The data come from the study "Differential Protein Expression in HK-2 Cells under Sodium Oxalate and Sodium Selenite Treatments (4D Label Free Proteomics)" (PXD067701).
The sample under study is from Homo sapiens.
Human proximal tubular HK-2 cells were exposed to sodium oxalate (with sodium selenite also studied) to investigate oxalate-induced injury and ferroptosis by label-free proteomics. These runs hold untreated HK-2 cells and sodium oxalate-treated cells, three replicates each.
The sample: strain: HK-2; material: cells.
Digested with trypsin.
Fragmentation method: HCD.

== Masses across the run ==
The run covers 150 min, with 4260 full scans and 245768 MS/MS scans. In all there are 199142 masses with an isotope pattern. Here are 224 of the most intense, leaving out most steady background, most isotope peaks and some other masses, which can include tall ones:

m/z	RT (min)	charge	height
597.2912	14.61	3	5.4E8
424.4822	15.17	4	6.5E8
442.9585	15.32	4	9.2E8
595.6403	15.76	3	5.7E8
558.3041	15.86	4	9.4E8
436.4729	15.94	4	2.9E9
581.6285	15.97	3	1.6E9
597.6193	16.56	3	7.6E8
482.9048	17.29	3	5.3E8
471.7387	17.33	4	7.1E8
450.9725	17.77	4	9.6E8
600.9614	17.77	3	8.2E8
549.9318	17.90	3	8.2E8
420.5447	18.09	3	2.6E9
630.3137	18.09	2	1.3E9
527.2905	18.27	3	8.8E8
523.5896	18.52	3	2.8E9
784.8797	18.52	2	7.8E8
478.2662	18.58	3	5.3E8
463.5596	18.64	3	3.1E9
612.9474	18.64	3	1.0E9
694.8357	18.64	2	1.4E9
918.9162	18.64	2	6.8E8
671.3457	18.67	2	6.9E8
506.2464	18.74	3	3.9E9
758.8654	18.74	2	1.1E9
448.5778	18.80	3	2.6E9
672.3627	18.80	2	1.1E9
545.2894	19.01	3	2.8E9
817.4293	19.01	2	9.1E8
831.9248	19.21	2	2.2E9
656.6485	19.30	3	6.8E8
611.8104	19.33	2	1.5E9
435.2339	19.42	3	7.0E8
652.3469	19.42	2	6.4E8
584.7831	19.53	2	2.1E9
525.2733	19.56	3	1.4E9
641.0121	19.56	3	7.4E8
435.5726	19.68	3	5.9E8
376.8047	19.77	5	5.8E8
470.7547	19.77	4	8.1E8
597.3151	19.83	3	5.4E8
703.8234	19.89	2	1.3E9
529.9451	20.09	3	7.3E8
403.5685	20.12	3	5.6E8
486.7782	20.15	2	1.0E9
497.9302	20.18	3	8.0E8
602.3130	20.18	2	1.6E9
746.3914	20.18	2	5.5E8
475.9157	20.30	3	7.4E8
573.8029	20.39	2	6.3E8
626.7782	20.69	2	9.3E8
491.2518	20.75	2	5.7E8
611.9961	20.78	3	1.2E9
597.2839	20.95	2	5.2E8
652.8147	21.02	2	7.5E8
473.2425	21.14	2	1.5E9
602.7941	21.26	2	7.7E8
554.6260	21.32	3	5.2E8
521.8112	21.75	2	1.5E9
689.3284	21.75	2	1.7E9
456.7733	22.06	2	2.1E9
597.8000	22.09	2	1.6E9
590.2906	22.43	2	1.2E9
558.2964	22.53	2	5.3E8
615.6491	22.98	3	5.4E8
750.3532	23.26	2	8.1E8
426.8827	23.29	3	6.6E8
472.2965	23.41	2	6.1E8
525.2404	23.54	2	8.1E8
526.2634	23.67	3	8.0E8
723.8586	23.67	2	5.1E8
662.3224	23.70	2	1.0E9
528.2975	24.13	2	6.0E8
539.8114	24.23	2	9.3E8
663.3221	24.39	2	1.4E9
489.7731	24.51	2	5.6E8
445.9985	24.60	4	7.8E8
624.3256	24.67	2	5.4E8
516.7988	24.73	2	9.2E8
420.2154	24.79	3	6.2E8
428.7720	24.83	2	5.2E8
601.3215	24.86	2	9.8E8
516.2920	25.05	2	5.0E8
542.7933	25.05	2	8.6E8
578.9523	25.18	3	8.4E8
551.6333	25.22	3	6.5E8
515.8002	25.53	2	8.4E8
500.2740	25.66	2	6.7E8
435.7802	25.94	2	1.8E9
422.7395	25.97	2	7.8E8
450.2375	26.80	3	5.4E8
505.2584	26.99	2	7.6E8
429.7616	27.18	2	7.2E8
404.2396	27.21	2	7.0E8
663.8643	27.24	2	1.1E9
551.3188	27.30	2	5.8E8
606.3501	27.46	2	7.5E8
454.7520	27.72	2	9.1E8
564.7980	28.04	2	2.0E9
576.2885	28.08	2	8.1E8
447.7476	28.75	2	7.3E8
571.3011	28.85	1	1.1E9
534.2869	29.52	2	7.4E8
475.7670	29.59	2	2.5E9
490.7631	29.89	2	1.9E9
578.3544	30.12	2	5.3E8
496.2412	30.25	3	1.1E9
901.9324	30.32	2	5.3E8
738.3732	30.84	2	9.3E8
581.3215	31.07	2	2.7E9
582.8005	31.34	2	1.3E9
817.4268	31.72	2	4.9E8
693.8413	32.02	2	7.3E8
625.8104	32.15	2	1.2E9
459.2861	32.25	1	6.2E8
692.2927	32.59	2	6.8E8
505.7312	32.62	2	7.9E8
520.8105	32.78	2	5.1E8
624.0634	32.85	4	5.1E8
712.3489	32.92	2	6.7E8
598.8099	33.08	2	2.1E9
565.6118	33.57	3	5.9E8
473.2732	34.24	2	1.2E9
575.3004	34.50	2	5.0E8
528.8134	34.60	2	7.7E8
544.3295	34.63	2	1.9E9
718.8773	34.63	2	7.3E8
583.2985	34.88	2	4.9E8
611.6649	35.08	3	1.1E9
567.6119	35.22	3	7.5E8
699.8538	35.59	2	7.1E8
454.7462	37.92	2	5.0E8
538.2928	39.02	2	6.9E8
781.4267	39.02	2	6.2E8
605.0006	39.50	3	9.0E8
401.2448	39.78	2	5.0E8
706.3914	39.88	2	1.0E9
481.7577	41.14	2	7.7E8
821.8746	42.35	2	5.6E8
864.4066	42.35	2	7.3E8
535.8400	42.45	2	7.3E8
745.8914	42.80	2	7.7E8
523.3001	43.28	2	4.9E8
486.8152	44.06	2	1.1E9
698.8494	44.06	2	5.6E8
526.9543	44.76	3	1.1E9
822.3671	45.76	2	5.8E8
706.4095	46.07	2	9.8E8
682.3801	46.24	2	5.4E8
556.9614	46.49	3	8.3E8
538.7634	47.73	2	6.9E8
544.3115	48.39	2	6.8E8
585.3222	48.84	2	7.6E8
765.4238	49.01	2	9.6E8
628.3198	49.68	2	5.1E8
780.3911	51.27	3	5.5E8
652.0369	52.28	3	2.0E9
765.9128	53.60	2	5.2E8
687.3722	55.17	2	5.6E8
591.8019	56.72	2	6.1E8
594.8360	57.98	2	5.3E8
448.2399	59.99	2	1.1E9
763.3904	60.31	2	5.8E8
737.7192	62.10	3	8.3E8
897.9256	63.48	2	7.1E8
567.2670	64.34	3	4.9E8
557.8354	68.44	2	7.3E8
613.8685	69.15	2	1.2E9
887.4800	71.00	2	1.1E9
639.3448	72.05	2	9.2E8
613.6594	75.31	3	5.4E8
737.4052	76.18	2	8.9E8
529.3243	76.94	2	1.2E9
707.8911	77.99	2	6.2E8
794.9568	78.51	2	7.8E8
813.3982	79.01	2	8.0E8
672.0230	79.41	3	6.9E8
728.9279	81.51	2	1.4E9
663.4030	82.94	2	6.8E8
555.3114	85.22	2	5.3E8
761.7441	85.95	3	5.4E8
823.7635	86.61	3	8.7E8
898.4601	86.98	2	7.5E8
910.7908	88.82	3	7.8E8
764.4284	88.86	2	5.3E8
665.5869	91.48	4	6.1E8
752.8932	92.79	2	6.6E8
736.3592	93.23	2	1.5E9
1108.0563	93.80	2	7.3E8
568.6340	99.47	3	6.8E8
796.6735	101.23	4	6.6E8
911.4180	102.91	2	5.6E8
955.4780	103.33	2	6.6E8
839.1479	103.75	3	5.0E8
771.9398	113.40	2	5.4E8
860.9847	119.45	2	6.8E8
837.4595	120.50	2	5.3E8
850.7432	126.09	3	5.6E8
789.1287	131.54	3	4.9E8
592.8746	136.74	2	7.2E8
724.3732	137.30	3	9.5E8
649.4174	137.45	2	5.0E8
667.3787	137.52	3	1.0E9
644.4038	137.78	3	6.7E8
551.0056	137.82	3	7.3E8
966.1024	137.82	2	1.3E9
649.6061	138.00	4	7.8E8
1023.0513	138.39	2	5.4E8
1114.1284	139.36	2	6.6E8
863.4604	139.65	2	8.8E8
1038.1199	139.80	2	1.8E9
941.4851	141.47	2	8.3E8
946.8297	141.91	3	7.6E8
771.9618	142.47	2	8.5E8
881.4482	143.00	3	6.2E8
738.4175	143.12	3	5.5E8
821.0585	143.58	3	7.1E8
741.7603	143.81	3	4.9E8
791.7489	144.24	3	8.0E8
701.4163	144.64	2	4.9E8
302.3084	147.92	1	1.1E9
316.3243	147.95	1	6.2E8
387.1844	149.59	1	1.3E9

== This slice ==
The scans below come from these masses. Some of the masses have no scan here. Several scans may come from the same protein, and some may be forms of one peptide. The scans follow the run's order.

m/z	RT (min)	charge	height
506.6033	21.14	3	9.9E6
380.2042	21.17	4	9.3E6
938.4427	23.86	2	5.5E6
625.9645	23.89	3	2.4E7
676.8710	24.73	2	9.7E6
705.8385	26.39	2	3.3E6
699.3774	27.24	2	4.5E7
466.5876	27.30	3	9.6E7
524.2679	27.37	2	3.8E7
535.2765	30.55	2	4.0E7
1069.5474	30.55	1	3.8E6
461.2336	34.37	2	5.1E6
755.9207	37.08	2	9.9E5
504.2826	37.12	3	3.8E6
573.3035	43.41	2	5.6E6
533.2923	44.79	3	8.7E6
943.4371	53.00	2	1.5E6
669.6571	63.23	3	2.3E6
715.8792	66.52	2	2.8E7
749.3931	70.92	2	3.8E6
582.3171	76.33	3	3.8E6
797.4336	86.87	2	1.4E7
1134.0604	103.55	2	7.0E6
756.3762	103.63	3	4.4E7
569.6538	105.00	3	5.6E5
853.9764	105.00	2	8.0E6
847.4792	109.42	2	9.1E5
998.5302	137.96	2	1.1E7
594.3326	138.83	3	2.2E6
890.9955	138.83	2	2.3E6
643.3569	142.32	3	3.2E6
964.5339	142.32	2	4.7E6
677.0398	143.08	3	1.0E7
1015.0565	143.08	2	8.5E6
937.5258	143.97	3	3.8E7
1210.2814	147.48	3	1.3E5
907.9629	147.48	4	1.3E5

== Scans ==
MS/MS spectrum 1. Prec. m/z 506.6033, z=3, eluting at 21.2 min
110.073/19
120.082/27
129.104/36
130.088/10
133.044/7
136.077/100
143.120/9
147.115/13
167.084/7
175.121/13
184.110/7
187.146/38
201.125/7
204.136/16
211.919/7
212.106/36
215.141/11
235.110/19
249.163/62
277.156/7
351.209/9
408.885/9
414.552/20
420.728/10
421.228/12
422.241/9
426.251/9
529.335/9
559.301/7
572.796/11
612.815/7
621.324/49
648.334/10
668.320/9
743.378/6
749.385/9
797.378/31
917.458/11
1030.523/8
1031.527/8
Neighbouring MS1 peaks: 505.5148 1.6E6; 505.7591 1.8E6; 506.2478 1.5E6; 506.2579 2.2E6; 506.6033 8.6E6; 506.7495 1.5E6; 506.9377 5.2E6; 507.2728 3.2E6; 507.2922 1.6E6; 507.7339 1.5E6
Explained peaks: 147.115 is y1 +K, 204.136 is y2 +G, 351.209 is y3 +F, 422.241 is y4 +A, 559.301 is y5 +H, 917.458 is y8 +DKD, 1030.523 is y9 +I, 572.796 is y10²⁺ +N, 621.324 is y11²⁺ +P, 414.552 is y11³⁺, 277.156 is b2 +LY, 129.104 is y1-H2O, 130.088 is y1-NH3, 612.815 is y11-NH3²⁺, 249.163 is a2, 184.110 is internal-PN-CO, 212.106 is internal-PN, 110.073 is immonium H, 120.082 is immonium F, 136.077 is immonium Y, 1031.527 is y9 iso1
Top candidate: LYPNIDKDHAFGK
Probability correct: 99%

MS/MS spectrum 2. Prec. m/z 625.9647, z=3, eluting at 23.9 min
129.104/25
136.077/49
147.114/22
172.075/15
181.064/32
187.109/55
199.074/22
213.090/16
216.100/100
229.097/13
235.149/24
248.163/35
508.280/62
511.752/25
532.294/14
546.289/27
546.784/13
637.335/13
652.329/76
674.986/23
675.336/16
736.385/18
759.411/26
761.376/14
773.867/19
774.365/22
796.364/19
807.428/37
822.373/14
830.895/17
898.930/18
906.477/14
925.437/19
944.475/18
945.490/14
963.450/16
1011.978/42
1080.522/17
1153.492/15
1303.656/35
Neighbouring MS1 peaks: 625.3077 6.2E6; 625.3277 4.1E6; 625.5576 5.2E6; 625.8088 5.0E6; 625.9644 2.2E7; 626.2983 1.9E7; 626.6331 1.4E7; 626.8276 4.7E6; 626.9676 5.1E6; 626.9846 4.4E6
Explained peaks: 147.114 is y1 +K, 248.163 is y2 +T, 508.280 is y4 +PY, 637.335 is y5 +E, 736.385 is y6 +V, 807.428 is y7 +A, 944.475 is y8 +H, 546.289 is y9²⁺ +F, 1303.656 is y11 +PD, 652.329 is y11²⁺, 773.867 is y14²⁺ +GGE, 830.895 is y15²⁺ +N, 216.100 is b2 +SQ, 129.104 is y1-H2O, 822.373 is y15-NH3²⁺, 199.074 is b2-NH3, 172.075 is internal-NG, 213.090 is internal-PD, 229.097 is internal-NGG, 136.077 is immonium Y, 774.365 is y14²⁺ iso1
Top candidate: SQNGGEPDFHAVEPYTK
Probability correct: 99%

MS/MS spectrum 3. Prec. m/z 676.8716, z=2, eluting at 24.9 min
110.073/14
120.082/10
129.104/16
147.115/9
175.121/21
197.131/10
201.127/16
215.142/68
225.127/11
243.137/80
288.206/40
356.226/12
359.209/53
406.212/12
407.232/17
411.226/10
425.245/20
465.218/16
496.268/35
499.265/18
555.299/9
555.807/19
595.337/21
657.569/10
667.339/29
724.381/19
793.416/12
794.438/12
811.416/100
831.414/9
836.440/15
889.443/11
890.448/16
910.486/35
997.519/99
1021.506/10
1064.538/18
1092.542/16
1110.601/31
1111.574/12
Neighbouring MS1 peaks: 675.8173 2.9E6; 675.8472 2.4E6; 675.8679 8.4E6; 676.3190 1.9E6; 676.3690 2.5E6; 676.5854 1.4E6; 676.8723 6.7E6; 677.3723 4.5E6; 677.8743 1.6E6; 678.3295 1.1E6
Explained peaks: 175.121 is y1 +R, 359.209 is y3 +PS, 496.268 is y4 +H, 595.337 is y5 +V, 724.381 is y6 +E, 811.416 is y7 +S, 406.212 is y7²⁺, 910.486 is y8 +V, 997.519 is y9 +S, 499.265 is y9²⁺, 1110.601 is y10 +I, 555.807 is y10²⁺, 243.137 is b2 +EL, 356.226 is b3 +I, 225.127 is b2-H2O, 425.245 is b4-H2O, 215.142 is a2, 201.127 is internal-IS, 110.073 is immonium H
Top candidate: ELISVSEVHPSR
Probability correct: 99%

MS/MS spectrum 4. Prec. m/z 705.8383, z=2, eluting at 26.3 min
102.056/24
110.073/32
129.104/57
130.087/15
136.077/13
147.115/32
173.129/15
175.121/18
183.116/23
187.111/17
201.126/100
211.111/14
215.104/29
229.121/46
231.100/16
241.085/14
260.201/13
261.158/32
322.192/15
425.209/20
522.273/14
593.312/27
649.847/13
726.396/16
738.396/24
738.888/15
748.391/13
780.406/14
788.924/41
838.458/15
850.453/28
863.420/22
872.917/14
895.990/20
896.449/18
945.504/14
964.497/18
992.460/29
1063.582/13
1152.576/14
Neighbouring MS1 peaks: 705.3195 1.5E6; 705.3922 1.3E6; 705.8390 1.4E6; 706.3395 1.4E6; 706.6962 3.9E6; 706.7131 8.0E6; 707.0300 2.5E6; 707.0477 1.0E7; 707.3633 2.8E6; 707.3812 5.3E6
Explained peaks: 175.121 is y1 +R, 322.192 is y2 +F, 522.273 is y4 +AE, 593.312 is y5 +A, 850.453 is y8 +GSL, 964.497 is y9 +N, 1152.576 is y11 +ST, 241.085 is b2-H2O, 102.056 is a1, 231.100 is a2
Top candidate: EESTNGSLAAEFR
Probability correct: 99%

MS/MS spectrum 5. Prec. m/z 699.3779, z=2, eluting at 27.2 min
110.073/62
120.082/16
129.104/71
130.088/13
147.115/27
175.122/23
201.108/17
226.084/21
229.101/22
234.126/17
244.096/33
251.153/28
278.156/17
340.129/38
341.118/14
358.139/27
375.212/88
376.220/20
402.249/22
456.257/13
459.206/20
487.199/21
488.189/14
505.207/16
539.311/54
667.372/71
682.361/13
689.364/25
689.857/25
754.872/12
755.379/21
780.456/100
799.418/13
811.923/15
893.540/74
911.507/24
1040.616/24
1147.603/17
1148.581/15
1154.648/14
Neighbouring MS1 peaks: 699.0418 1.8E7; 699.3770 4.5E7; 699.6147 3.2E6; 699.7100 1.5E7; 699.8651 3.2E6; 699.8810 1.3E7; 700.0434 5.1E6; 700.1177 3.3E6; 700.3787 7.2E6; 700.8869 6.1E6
Explained peaks: 175.122 is y1 +R, 402.249 is y3 +NI, 539.311 is y4 +H, 667.372 is y5 +Q, 780.456 is y6 +L, 893.540 is y7 +L, 1040.616 is y8 +F, 1154.648 is y9 +N, 244.096 is b2 +EN, 358.139 is b3 +N, 505.207 is b4 +F, 226.084 is b2-H2O, 340.129 is b3-H2O, 341.118 is b3-NH3, 487.199 is b4-H2O, 488.189 is b4-NH3, 110.073 is immonium H, 120.082 is immonium F
Top candidate: ENNFLLQHNIR
Probability correct: 99%

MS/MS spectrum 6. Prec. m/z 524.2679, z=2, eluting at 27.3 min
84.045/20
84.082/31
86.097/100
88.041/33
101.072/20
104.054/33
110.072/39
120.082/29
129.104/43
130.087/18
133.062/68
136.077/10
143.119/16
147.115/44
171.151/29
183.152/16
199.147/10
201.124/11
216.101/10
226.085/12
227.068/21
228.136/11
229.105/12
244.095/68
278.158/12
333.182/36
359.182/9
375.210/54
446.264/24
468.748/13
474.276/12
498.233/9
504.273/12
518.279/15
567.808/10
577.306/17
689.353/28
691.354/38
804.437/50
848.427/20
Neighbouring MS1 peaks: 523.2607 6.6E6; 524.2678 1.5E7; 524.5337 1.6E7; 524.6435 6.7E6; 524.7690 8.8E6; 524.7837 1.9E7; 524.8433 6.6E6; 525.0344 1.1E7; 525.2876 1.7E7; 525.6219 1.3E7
Explained peaks: 147.115 is y1 +K, 333.182 is y3 +GE, 446.264 is y4 +L, 577.306 is y5 +M, 691.354 is y6 +N, 804.437 is y7 +L, 244.095 is b2 +DQ, 129.104 is y1-H2O, 130.087 is y1-NH3, 226.085 is b2-H2O, 227.068 is b2-NH3, 88.041 is a1, 216.101 is a2, 228.136 is internal-LN, 84.045 is immonium E-H2O, 84.082 is immonium K-NH3, 86.097 is immonium L/I, 101.072 is immonium Q, 104.054 is immonium M
Top candidate: DQLNMLGEK
Probability correct: 99%

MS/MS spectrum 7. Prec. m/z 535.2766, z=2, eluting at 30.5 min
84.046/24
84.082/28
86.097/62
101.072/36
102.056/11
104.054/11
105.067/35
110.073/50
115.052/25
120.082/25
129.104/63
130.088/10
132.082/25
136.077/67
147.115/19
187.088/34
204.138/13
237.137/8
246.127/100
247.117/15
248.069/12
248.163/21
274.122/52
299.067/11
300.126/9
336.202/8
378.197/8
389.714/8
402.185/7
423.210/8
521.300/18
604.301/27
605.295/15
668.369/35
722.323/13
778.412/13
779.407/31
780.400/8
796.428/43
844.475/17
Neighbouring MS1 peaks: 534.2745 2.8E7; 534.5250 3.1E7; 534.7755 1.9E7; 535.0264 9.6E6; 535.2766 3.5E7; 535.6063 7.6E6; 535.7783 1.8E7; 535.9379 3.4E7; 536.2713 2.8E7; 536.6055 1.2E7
Explained peaks: 147.115 is y1 +K, 248.163 is y2 +T, 521.300 is y5 +SSV, 668.369 is y6 +F, 796.428 is y7 +Q, 274.122 is b2 +SW, 402.185 is b3 +Q, 129.104 is y1-H2O, 130.088 is y1-NH3, 778.412 is y7-H2O, 779.407 is y7-NH3, 389.714 is y7-H2O²⁺, 246.127 is a2, 84.046 is immonium Q-NH3, 84.082 is immonium K-NH3, 101.072 is immonium Q, 120.082 is immonium F
Top candidate: SWQFSSVTK
Probability correct: 99%

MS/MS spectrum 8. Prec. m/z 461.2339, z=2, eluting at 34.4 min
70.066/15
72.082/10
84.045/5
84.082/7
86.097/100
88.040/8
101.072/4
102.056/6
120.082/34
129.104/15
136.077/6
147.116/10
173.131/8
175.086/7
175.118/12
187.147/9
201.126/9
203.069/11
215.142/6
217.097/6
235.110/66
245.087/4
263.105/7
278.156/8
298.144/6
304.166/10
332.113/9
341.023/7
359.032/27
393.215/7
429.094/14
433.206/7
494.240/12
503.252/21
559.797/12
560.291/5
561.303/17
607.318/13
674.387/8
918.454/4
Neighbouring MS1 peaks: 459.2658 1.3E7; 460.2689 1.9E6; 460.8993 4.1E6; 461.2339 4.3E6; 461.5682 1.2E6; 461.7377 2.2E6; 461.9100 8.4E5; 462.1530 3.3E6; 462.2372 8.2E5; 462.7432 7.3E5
Explained peaks: 175.118 is y1 +R, 304.166 is y2 +E, 433.206 is y3 +E, 561.303 is y4 +K, 674.387 is y5 +L, 84.045 is immonium E-H2O, 84.082 is immonium K-NH3, 86.097 is immonium L/I, 102.056 is immonium E
Top candidate: SC(cam)LKEER
Probability correct: 90%

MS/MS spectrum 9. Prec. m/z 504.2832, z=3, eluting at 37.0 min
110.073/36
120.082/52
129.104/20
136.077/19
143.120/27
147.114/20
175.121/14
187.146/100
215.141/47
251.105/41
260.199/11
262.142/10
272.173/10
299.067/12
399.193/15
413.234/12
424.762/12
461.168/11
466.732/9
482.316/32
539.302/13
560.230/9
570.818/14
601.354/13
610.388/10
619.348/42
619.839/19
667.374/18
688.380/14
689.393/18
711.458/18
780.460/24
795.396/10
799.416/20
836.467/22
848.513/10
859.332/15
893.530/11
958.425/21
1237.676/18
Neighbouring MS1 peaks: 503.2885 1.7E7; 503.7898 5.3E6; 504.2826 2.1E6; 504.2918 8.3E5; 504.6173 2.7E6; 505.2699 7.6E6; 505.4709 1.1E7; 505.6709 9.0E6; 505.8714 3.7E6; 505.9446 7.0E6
Against scan 5, this peptide measures about 113.09 Da heavier. Shared peaks include that scan's y1, y4, y5, y6 and y7.
Explained peaks: 175.121 is y1 +R, 539.302 is y4 +HNI, 667.374 is y5 +Q, 780.460 is y6 +L, 893.530 is y7 +L, 215.141 is a2, 110.073 is immonium H, 120.082 is immonium F
Top candidate: LENNFLLQHNIR
Probability correct: 85%
Runners-up: anything else (confidence 15%)

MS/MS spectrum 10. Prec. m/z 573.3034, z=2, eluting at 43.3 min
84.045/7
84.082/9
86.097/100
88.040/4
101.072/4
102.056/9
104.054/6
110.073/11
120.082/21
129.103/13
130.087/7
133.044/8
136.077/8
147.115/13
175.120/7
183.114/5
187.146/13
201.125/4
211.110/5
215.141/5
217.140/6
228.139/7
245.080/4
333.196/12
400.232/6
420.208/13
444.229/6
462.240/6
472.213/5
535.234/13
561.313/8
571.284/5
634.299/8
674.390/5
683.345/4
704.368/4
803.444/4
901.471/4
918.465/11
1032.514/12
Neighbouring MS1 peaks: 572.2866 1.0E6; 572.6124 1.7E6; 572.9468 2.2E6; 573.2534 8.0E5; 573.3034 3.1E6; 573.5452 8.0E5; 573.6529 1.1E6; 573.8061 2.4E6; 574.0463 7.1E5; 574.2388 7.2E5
Explained peaks: 147.115 is y1 +K, 333.196 is y2 +W, 462.240 is y3 +E, 561.313 is y4 +V, 674.390 is y5 +L, 803.444 is y6 +E, 918.465 is y7 +D, 1032.514 is y8 +N, 228.139 is b2 +IN, 472.213 is b4 +DE, 129.103 is y1-H2O, 130.087 is y1-NH3, 444.229 is y3-H2O, 211.110 is b2-NH3, 245.080 is internal-DE, 84.045 is immonium E-H2O, 84.082 is immonium K-NH3, 86.097 is immonium L/I, 88.040 is immonium D, 102.056 is immonium E
Top candidate: INDELVEWK
Probability correct: 99%

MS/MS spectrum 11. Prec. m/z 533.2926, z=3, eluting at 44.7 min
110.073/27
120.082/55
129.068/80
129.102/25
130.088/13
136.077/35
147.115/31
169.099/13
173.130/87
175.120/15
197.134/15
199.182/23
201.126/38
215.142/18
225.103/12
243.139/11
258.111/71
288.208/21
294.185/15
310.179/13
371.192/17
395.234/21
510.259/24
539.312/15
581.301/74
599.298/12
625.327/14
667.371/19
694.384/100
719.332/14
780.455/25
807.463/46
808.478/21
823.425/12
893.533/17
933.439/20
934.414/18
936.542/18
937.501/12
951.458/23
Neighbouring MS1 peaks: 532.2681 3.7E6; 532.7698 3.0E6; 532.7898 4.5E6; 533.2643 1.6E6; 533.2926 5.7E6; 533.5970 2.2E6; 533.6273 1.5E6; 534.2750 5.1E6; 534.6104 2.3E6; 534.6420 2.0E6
Compared with scan 9, this peptide measures about 87.03 Da heavier. Recurring here: scan 9's y1, y4, y5, y6 and y7.
Explained peaks: 175.120 is y1 +R, 288.208 is y2 +I, 539.312 is y4 +HN, 667.371 is y5 +Q, 780.455 is y6 +L, 893.533 is y7 +L, 201.126 is b2 +SL, 173.130 is a2, 110.073 is immonium H, 120.082 is immonium F
Top candidate: SLENNFLLQHNIR
Probability correct: 99%

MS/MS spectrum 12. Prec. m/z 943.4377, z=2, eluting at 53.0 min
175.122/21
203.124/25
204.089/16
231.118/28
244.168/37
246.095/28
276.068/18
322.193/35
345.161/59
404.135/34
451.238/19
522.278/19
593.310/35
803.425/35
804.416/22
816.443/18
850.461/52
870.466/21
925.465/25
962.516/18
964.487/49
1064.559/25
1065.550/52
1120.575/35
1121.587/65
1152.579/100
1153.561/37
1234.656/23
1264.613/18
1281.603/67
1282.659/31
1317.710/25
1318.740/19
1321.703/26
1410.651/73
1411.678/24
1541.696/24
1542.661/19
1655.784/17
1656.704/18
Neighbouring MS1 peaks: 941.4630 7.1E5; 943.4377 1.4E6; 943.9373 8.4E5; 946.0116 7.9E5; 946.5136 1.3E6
Relative to scan 4, the neutral mass is about 475.20 Da heavier. Recurring here: that scan's y1, y2, y4, y5, y8, y9 and y11.
Explained peaks: 175.122 is y1 +R, 322.193 is y2 +F, 451.238 is y3 +E, 522.278 is y4 +A, 593.310 is y5 +A, 850.461 is y8 +GSL, 964.487 is y9 +N, 1065.550 is y10 +T, 1152.579 is y11 +S, 1281.603 is y12 +E, 1410.651 is y13 +E, 1541.696 is y14 +M, 231.118 is b2 +VM, 345.161 is b3 +N, 1264.613 is y12-NH3, 203.124 is a2, 246.095 is internal-MN
Top candidate: VMNMEESTNGSLAAEFR
Probability correct: 99%

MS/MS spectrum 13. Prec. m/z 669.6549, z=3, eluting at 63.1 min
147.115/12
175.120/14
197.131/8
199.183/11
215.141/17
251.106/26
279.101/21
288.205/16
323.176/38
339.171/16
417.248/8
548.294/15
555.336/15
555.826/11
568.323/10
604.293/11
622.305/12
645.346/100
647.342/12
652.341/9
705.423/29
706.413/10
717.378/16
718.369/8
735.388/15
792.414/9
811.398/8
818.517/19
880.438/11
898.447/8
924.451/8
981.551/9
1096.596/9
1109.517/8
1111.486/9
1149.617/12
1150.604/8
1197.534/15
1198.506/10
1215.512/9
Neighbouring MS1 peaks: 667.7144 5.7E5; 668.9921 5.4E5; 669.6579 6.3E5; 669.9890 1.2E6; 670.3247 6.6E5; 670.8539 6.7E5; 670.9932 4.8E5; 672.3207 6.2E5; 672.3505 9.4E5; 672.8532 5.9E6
Explained peaks: 175.120 is y1 +R, 288.205 is y2 +I, 417.248 is y3 +E, 548.294 is y4 +M, 645.346 is y5 +P, 323.176 is y5²⁺, 792.414 is y6 +F, 1109.517 is y9 +DDS, 622.305 is b5, 735.388 is b6 +L, 898.447 is b7 +Y, 339.171 is b3-H2O, 604.293 is b5-H2O, 717.378 is b6-H2O, 718.369 is b6-NH3, 880.438 is b7-H2O, 1111.486 is b9-NH3, 1197.534 is b10-H2O, 1198.506 is b10-NH3, 251.106 is internal-YD-CO, 279.101 is internal-YD
Top candidate: EQVHQLYDDSFPMEIR
Probability correct: 99%

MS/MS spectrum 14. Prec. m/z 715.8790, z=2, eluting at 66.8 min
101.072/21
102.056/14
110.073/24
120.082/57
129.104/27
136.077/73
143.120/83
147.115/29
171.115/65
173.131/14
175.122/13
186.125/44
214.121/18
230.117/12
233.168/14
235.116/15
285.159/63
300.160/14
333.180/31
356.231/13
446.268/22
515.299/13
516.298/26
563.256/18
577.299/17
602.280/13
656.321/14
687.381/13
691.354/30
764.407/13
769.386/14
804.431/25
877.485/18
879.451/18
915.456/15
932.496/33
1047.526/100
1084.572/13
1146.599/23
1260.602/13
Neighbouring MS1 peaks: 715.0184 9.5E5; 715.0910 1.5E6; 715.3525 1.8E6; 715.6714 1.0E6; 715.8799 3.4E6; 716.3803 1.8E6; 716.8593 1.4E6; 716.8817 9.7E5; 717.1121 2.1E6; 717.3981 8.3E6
Against scan 6, this peptide measures about 383.22 Da heavier. Shared peaks include scan 6's y1, y3, y4, y5, y6 and y7.
Explained peaks: 147.115 is y1 +K, 333.180 is y3 +GE, 446.268 is y4 +L, 577.299 is y5 +M, 691.354 is y6 +N, 804.431 is y7 +L, 932.496 is y8 +Q, 1047.526 is y9 +D, 1146.599 is y10 +V, 171.115 is b2 +GL, 285.159 is b3 +N, 129.104 is y1-H2O, 915.456 is y8-NH3, 143.120 is a2, 186.125 is internal-NV-CO, 214.121 is internal-NV, 300.160 is internal-LGE, 101.072 is immonium Q, 102.056 is immonium E
Top candidate: GLNVDQLNMLGEK
Probability correct: 99%

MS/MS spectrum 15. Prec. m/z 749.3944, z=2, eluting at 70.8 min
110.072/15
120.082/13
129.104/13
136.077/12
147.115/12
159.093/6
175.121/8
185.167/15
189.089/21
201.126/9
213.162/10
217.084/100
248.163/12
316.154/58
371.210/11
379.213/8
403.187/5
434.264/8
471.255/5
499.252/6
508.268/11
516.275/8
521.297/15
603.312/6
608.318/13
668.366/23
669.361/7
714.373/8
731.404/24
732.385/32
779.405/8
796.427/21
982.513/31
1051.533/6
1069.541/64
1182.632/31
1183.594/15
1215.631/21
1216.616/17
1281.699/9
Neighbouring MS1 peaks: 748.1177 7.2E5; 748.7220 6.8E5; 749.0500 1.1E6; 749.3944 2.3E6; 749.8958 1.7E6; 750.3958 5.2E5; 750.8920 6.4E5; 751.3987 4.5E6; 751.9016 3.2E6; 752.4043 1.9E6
Compared with scan 7, the neutral mass is about 428.24 Da heavier. The peaks in common include scan 7's y1, y2, y5, y6 and y7.
Explained peaks: 147.115 is y1 +K, 248.163 is y2 +T, 434.264 is y4 +SV, 521.297 is y5 +S, 668.366 is y6 +F, 796.427 is y7 +Q, 982.513 is y8 +W, 1069.541 is y9 +S, 1182.632 is y10 +L, 1281.699 is y11 +V, 217.084 is b2 +SE, 316.154 is b3 +V, 516.275 is b5 +LS, 129.104 is y1-H2O, 779.405 is y7-NH3, 1051.533 is y9-H2O, 189.089 is a2, 185.167 is internal-VL-CO, 201.126 is internal-LS, 213.162 is internal-VL, 120.082 is immonium F, 159.093 is immonium W
Top candidate: SEVLSWQFSSVTK
Probability correct: 99%

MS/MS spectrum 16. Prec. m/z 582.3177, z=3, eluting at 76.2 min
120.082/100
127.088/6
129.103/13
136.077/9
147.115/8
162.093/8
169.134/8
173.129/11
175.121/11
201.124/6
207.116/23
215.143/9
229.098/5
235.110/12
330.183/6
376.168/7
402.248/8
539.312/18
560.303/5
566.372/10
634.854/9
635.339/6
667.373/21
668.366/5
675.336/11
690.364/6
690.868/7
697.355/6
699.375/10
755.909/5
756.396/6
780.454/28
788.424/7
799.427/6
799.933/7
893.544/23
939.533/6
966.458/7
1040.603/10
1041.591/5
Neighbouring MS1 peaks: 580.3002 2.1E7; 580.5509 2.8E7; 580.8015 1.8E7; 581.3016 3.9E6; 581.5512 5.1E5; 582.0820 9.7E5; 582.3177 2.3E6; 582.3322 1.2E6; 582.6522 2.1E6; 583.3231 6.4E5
Against scan 11, the neutral mass is about 147.08 Da heavier. Shared peaks include scan 11's y1, y4, y5, y6 and y7.
Explained peaks: 175.121 is y1 +R, 402.248 is y3 +NI, 539.312 is y4 +H, 667.373 is y5 +Q, 780.454 is y6 +L, 893.544 is y7 +L, 1040.603 is y8 +F, 634.854 is y10²⁺ +NN, 699.375 is y11²⁺ +E, 755.909 is y12²⁺ +L, 799.427 is y13²⁺ +S, 235.110 is b2 +FS, 690.364 is y11-H2O²⁺, 690.868 is y11-NH3²⁺, 330.183 is b3-H2O, 207.116 is a2, 173.129 is internal-SL-CO, 201.124 is internal-SL, 376.168 is internal-NNF, 120.082 is immonium F, 799.933 is y13²⁺ iso1
Top candidate: FSLENNFLLQHNIR
Probability correct: 99%

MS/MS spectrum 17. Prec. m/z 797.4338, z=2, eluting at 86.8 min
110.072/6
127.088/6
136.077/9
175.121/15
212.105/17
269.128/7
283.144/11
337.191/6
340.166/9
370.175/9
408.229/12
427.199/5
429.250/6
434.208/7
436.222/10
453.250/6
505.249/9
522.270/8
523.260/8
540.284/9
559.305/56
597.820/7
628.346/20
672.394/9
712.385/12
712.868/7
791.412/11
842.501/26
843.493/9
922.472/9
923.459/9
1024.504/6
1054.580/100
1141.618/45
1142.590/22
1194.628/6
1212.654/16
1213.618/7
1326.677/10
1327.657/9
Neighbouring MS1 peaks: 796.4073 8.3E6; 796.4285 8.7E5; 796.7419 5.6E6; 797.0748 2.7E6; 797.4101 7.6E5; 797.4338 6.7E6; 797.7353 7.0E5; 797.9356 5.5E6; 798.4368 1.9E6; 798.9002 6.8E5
Explained peaks: 175.121 is y1 +R, 559.305 is y4 +PWT, 672.394 is y5 +I, 842.501 is y7 +GL, 1054.580 is y9 +PD, 1141.618 is y10 +S, 1212.654 is y11 +A, 1326.677 is y12 +N, 712.385 is y13²⁺ +P, 453.250 is b5, 540.284 is b6 +S, 922.472 is b10, 1194.628 is y11-H2O, 597.820 is y11-H2O²⁺, 436.222 is b5-NH3, 522.270 is b6-H2O, 523.260 is b6-NH3, 212.105 is internal-PN, 269.128 is internal-GPN, 283.144 is internal-PNA, 340.166 is internal-GPNA, 370.175 is internal-PNAS
Top candidate: LGPNASPDGLIPWTR
Probability correct: 99%

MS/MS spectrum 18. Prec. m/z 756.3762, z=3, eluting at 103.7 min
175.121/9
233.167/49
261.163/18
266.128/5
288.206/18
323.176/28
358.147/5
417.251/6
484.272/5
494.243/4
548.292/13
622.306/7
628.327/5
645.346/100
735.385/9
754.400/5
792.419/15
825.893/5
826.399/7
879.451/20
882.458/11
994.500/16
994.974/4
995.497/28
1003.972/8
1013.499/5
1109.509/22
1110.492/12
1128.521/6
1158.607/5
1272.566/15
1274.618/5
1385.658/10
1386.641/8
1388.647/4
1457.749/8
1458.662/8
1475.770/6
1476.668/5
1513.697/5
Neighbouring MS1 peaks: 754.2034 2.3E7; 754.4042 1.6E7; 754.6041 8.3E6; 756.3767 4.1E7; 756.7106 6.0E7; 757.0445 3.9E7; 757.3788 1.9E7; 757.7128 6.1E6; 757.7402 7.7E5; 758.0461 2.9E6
Against scan 13, this peptide measures about 260.16 Da heavier. Shared peaks include scan 13's y1, y2, y3, y4, y5, y5²⁺, y6 and y9. Moved by the same mass: that scan's b5 to 882.458 (b7 here), b7 to 1158.607 (b9 here).
Explained peaks: 175.121 is y1 +R, 288.206 is y2 +I, 417.251 is y3 +E, 548.292 is y4 +M, 645.346 is y5 +P, 323.176 is y5²⁺, 792.419 is y6 +F, 879.451 is y7 +S, 1109.509 is y9 +DD, 1272.566 is y10 +Y, 1385.658 is y11 +L, 1513.697 is y12 +Q, 825.893 is y13²⁺ +H, 1003.972 is y16²⁺ +EQV, 261.163 is b2 +FL, 754.400 is b6, 882.458 is b7 +Q, 1158.607 is b9 +LY, 1388.647 is b11 +DD, 628.327 is y5-NH3, 994.974 is y16-H2O²⁺, 1458.662 is b12-NH3, 233.167 is a2, 266.128 is internal-HQ, 358.147 is internal-PME, 494.243 is internal-EQVH, 826.399 is y13²⁺ iso1
Top candidate: FLEQVHQLYDDSFPMEIR
Probability correct: 99%

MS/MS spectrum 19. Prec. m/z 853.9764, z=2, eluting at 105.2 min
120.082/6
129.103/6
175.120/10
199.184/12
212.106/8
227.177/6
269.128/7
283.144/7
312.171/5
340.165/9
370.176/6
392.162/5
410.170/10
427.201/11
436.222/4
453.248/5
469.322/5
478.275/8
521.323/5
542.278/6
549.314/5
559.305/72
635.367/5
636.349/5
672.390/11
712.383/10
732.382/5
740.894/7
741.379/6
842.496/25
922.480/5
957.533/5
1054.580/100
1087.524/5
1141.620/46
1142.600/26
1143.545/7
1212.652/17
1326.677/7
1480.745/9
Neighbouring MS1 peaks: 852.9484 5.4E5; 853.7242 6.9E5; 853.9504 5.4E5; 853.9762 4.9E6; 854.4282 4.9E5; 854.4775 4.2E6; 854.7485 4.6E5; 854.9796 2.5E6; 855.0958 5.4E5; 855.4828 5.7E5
Against scan 17, this peptide measures about 113.09 Da heavier. Recurring here: scan 17's y4, y5, y7, y9, y10, y11, y12 and y13²⁺.
Explained peaks: 175.120 is y1 +R, 559.305 is y4 +PWT, 672.390 is y5 +I, 842.496 is y7 +GL, 957.533 is y8 +D, 1054.580 is y9 +P, 1141.620 is y10 +S, 1212.652 is y11 +A, 1326.677 is y12 +N, 712.383 is y13²⁺ +P, 1480.745 is y14 +G, 740.894 is y14²⁺, 227.177 is b2 +LL, 922.480 is b10, 542.278 is y4-NH3, 732.382 is y14-NH3²⁺, 478.275 is b5-NH3, 549.314 is b6-NH3, 635.367 is b7-H2O, 636.349 is b7-NH3, 199.184 is a2, 212.106 is internal-PN, 269.128 is internal-GPN, 283.144 is internal-PNA, 340.165 is internal-GPNA, 370.176 is internal-PNAS
Top candidate: LLGPNASPDGLIPWTR
Probability correct: 99%

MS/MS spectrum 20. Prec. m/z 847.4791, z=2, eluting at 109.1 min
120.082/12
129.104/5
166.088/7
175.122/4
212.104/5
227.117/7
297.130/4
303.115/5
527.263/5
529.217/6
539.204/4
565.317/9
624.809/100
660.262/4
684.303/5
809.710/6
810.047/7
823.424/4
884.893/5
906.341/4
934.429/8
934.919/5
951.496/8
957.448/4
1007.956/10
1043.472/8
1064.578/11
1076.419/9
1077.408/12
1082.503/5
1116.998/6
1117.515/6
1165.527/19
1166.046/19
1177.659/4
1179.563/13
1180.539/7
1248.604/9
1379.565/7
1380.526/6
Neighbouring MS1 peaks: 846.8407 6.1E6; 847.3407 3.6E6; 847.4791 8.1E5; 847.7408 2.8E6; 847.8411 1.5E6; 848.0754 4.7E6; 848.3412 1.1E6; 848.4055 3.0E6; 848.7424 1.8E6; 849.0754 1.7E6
Explained peaks: 175.122 is y1 +R, 823.424 is y7, 951.496 is y8 +Q, 1064.578 is y9 +I, 1177.659 is y10 +L, 120.082 is immonium F
Top candidate: LFQQLIQSSFVVER
Probability correct: 85%
Runners-up: anything else (confidence 15%)

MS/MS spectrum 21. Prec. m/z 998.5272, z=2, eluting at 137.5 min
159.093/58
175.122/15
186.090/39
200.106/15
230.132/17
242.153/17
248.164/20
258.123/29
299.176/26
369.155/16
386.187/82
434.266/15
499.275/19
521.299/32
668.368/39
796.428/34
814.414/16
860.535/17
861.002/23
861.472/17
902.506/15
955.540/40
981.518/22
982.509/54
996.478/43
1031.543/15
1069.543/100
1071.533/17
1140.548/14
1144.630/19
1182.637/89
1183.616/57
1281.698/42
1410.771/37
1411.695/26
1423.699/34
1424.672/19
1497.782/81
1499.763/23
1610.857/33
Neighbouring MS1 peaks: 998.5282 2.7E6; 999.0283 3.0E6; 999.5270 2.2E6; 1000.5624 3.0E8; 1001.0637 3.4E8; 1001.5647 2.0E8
Relative to scan 15, the neutral mass is about 498.27 Da heavier. The peaks in common include scan 15's y4, y5, y6, y7, y8, y9, y10 and y11. Moved by the same mass: that scan's b3 to 814.414 (b7 here).
Explained peaks: 248.164 is y2 +TK, 434.266 is y4 +SV, 521.299 is y5 +S, 668.368 is y6 +F, 796.428 is y7 +Q, 982.509 is y8 +W, 1069.543 is y9 +S, 1182.637 is y10 +L, 1281.698 is y11 +V, 1497.782 is y13 +SE, 1610.857 is y14 +L, 258.123 is b2 +WA, 386.187 is b3 +Q, 499.275 is b4 +L, 814.414 is b7 +SEV, 369.155 is b3-NH3, 230.132 is a2, 200.106 is internal-AQ, 242.153 is internal-QL, 159.093 is immonium W
Top candidate: WAQLSEVLSWQFSSVTK
Probability correct: 99%

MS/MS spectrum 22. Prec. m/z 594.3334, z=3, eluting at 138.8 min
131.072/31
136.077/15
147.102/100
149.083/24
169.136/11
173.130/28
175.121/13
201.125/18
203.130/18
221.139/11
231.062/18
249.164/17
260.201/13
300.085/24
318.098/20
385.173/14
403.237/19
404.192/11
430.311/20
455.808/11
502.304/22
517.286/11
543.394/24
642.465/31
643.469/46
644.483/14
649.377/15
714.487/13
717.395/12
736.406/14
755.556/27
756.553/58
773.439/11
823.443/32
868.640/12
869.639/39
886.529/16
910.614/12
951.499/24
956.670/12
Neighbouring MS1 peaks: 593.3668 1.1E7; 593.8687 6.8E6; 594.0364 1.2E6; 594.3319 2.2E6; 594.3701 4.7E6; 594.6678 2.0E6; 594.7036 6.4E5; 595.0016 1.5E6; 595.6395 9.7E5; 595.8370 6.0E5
Against scan 20, this peptide measures about 87.03 Da heavier. Shared peaks include scan 20's y1, y7 and y8.
Explained peaks: 175.121 is y1 +R, 403.237 is y3 +VE, 502.304 is y4 +V, 649.377 is y5 +F, 736.406 is y6 +S, 823.443 is y7 +S, 951.499 is y8 +Q, 201.125 is b2 +SL, 717.395 is b6, 173.130 is a2, 517.286 is internal-LFQQ
Top candidate: SLFQQLIQSSFVVER
Probability correct: 99%

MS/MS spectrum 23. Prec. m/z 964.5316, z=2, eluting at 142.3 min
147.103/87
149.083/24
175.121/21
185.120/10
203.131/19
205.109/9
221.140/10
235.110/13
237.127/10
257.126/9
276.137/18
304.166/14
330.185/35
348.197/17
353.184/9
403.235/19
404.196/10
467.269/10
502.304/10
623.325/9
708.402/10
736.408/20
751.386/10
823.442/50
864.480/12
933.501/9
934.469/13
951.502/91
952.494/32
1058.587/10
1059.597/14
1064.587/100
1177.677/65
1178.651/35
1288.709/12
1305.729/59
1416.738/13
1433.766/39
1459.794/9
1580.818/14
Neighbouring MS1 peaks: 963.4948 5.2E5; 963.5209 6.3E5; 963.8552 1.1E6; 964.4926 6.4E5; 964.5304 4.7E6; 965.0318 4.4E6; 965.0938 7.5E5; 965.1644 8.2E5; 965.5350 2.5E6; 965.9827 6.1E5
Relative to scan 22, the neutral mass is about 147.07 Da heavier. Recurring here: scan 22's y1, y3, y4, y6, y7 and y8. Moved by the same mass: that scan's b2 to 348.197 (b3 here), b6 to 864.480 (b7 here).
Explained peaks: 175.121 is y1 +R, 304.166 is y2 +E, 403.235 is y3 +V, 502.304 is y4 +V, 736.408 is y6 +SF, 823.442 is y7 +S, 951.502 is y8 +Q, 1064.587 is y9 +I, 1177.677 is y10 +L, 1305.729 is y11 +Q, 235.110 is b2 +FS, 348.197 is b3 +L, 623.325 is b5 +FQ, 751.386 is b6 +Q, 864.480 is b7 +L, 934.469 is y8-NH3, 1288.709 is y11-NH3, 708.402 is y12-H2O²⁺, 330.185 is b3-H2O, 257.126 is internal-QQ, 276.137 is internal-FQ, 404.196 is internal-FQQ
Top candidate: FSLFQQLIQSSFVVER
Probability correct: 99%

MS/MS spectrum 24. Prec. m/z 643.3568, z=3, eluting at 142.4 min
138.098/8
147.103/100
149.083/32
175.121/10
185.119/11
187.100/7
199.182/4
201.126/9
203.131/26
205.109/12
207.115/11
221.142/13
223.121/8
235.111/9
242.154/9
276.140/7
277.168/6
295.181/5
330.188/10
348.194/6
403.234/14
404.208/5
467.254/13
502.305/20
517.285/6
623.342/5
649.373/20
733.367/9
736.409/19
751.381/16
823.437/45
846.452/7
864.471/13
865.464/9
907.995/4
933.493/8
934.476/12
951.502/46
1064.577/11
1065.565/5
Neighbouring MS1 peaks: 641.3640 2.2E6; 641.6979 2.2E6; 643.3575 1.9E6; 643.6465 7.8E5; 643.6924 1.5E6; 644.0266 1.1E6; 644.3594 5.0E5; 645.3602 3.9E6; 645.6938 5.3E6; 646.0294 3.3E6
The same neutral mass as scan 23, in a different charge state and at about the same time. Recurring here: that scan's b7, y1, y3, y4, y6, y7, y8 and y9.
Explained peaks: 175.121 is y1 +R, 403.234 is y3 +VE, 502.305 is y4 +V, 649.373 is y5 +F, 736.409 is y6 +S, 823.437 is y7 +S, 951.502 is y8 +Q, 1064.577 is y9 +I, 235.111 is b2 +FS, 348.194 is b3 +L, 751.381 is b6 +FQQ, 864.471 is b7 +L, 933.493 is y8-H2O, 934.476 is y8-NH3, 467.254 is y8-H2O²⁺, 330.188 is b3-H2O, 733.367 is b6-H2O, 846.452 is b7-H2O, 207.115 is a2, 201.126 is internal-SL, 242.154 is internal-QL, 517.285 is internal-LFQQ
Top candidate: FSLFQQLIQSSFVVER
Probability correct: 99%

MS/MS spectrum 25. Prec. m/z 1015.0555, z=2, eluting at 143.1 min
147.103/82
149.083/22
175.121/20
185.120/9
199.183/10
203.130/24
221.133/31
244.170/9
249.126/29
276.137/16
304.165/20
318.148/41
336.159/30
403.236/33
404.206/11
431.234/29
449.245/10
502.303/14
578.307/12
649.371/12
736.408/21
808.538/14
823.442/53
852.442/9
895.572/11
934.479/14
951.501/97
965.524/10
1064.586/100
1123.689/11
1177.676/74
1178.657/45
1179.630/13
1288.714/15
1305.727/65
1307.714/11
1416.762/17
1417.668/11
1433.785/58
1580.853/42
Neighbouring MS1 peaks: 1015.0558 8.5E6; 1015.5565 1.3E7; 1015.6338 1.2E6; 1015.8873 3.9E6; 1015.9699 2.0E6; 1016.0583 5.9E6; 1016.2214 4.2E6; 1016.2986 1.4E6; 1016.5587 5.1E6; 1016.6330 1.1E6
Compared with scan 23, this peptide measures about 101.05 Da heavier. Shared peaks include scan 23's y3, y4, y6, y7, y8, y9, y10 and y11. Shifted by that mass: scan 23's b2 to 336.159 (b3 here), b3 to 449.245 (b4 here), b6 to 852.442 (b7 here), b7 to 965.524 (b8 here).
Explained peaks: 175.121 is y1 +R, 304.165 is y2 +E, 403.236 is y3 +V, 502.303 is y4 +V, 649.371 is y5 +F, 736.408 is y6 +S, 823.442 is y7 +S, 951.501 is y8 +Q, 1064.586 is y9 +I, 1177.676 is y10 +L, 1305.727 is y11 +Q, 1433.785 is y12 +Q, 1580.853 is y13 +F, 249.126 is b2 +TF, 336.159 is b3 +S, 449.245 is b4 +L, 852.442 is b7 +FQQ, 965.524 is b8 +L, 934.479 is y8-NH3, 1288.714 is y11-NH3, 1416.762 is y12-NH3, 318.148 is b3-H2O, 431.234 is b4-H2O, 578.307 is b5-H2O, 221.133 is a2, 276.137 is internal-FQ
Top candidate: TFSLFQQLIQSSFVVER
Probability correct: 99%

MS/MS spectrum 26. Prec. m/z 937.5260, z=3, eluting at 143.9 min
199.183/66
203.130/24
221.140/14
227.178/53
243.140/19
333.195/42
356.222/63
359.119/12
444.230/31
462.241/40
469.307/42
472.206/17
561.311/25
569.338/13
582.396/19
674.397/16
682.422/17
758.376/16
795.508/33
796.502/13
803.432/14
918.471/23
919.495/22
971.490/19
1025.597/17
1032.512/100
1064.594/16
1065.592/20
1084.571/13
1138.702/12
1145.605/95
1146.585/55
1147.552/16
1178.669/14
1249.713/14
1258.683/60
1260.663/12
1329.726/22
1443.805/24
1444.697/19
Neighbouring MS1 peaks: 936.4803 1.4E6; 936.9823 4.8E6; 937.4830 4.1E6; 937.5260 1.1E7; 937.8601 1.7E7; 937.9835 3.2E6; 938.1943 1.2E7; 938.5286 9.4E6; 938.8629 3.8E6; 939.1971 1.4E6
Relative to scan 10, this peptide measures about 1664.96 Da heavier. Recurring here: scan 10's y2, y3, y4, y5, y6, y7 and y8.
Explained peaks: 333.195 is y2 +WK, 462.241 is y3 +E, 561.311 is y4 +V, 674.397 is y5 +L, 803.432 is y6 +E, 918.471 is y7 +D, 1032.512 is y8 +N, 1145.605 is y9 +I, 1258.683 is y10 +L, 1329.726 is y11 +A, 227.178 is b2 +II, 356.222 is b3 +E, 469.307 is b4 +L, 582.396 is b5 +L, 795.508 is b7 +NV, 1025.597 is b9 +TE, 444.230 is y3-H2O, 199.183 is a2, 472.206 is internal-INDE
Top candidate: IIELLNVTELTQNALINDELVEWK
Probability correct: 99%

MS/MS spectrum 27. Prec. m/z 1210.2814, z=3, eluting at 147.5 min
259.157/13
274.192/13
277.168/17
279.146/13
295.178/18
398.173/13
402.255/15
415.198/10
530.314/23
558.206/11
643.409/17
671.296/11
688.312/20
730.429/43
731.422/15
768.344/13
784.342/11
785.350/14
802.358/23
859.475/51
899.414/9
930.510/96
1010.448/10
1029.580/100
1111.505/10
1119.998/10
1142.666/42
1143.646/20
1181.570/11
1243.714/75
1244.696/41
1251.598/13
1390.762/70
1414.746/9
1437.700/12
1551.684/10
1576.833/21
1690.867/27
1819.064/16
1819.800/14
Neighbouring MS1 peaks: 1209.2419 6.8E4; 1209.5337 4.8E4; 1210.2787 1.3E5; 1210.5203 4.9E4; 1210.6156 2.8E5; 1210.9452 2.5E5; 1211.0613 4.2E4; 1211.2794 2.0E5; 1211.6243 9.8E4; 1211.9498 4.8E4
Explained peaks: 274.192 is y2 +VR, 402.255 is y3 +Q, 530.314 is y4 +Q, 730.429 is y6 +SL, 859.475 is y7 +E, 930.510 is y8 +A, 1029.580 is y9 +V, 1142.666 is y10 +I, 1243.714 is y11 +T, 415.198 is b4, 688.312 is b6 +C(cam)I, 802.358 is b8 +GG, 899.414 is b9 +P, 398.173 is b4-NH3, 558.206 is b5-NH3, 671.296 is b6-NH3, 784.342 is b8-H2O, 1551.684 is b15-H2O
Top candidate: QQSAC(cam)IGGPPNAC(cam)LDQLQNWFTIVAESLQQVR
Probability correct: 90%

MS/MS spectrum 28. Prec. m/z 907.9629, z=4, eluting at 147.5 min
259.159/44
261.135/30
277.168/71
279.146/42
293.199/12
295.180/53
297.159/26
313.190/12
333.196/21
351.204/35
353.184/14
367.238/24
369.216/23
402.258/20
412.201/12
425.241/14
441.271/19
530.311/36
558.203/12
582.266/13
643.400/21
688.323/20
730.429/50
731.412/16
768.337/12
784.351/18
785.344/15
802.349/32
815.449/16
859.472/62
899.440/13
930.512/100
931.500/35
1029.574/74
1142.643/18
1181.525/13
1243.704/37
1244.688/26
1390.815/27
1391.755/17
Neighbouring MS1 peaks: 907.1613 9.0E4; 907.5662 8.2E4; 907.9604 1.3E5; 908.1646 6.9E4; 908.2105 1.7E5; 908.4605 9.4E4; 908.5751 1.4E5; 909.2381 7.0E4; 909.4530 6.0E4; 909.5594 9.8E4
The same neutral mass as scan 27, at another charge and at about the same time. The peaks in common include scan 27's b8, y4, y6, y7, y8, y9, y10 and y11.
Explained peaks: 530.311 is y4, 643.400 is y5 +L, 730.429 is y6 +S, 859.472 is y7 +E, 930.512 is y8 +A, 1029.574 is y9 +V, 1142.643 is y10 +I, 1243.704 is y11 +T, 688.323 is b6, 802.349 is b8 +GG, 1181.525 is b12, 558.203 is b5-NH3, 784.351 is b8-H2O, 785.344 is b8-NH3
Top candidate: QQSAC(cam)IGGPPNAC(cam)LDQLQNWFTIVAESLQQVR
Probability correct: 90%

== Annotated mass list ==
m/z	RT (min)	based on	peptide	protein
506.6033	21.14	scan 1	LYPNIDKDHAFGK	STAT1
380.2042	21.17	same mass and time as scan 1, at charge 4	LYPNIDKDHAFGK	STAT1
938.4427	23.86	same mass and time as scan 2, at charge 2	SQNGGEPDFHAVEPYTK	STAT1
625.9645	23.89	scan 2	SQNGGEPDFHAVEPYTK	STAT1
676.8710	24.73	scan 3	ELISVSEVHPSR	STAT1
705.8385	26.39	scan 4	EESTNGSLAAEFR	STAT1
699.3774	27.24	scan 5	ENNFLLQHNIR	STAT1
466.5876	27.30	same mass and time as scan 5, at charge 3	ENNFLLQHNIR	STAT1
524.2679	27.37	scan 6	DQLNMLGEK	STAT1
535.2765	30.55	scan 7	SWQFSSVTK	STAT1
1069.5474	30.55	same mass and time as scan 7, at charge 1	SWQFSSVTK	STAT1
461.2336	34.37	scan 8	SC(cam)LKEER	STAT1
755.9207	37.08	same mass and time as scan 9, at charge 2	LENNFLLQHNIR	STAT1
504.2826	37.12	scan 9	LENNFLLQHNIR	STAT1
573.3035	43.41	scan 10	INDELVEWK	STAT1
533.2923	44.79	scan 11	SLENNFLLQHNIR	STAT1
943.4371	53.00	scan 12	VMNMEESTNGSLAAEFR	STAT1
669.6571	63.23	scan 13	EQVHQLYDDSFPMEIR	STAT1
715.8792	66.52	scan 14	GLNVDQLNMLGEK	STAT1
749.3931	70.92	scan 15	SEVLSWQFSSVTK	STAT1
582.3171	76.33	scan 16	FSLENNFLLQHNIR	STAT1
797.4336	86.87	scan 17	LGPNASPDGLIPWTR	STAT1
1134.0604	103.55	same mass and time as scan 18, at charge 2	FLEQVHQLYDDSFPMEIR	STAT1
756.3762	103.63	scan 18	FLEQVHQLYDDSFPMEIR	STAT1
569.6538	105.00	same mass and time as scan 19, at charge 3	LLGPNASPDGLIPWTR	STAT1
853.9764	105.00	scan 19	LLGPNASPDGLIPWTR	STAT1
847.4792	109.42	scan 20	LFQQLIQSSFVVER	STAT1
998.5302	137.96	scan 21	WAQLSEVLSWQFSSVTK	STAT1
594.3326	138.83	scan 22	SLFQQLIQSSFVVER	STAT1
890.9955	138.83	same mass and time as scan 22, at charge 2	SLFQQLIQSSFVVER	STAT1
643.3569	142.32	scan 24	FSLFQQLIQSSFVVER	STAT1
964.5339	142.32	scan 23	FSLFQQLIQSSFVVER	STAT1
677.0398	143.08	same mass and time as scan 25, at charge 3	TFSLFQQLIQSSFVVER	STAT1
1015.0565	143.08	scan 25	TFSLFQQLIQSSFVVER	STAT1
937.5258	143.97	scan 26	IIELLNVTELTQNALINDELVEWK	STAT1
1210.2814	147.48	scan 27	QQSAC(cam)IGGPPNAC(cam)LDQLQNWFTIVAESLQQVR	STAT1
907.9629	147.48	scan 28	QQSAC(cam)IGGPPNAC(cam)LDQLQNWFTIVAESLQQVR	STAT1

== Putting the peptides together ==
- Scans 1, 2, 3, 4, 5, 6, 7, 8, 9, 10, 11, 12, 13, 14, 15, 16, 17, 18, 19, 20, 21, 22, 23, 24, 25, 26, 27 and 28: 26 peptides of Signal transducer and activator of transcription 1-alpha/beta (STAT1, P42224). These scans cover residues 14-31, 71-84, 107-113, 217-240, 243-274, 305-321, 389-405, 495-511, 513-541, 620-636, 667-679 and 705-716 of its 750 residues.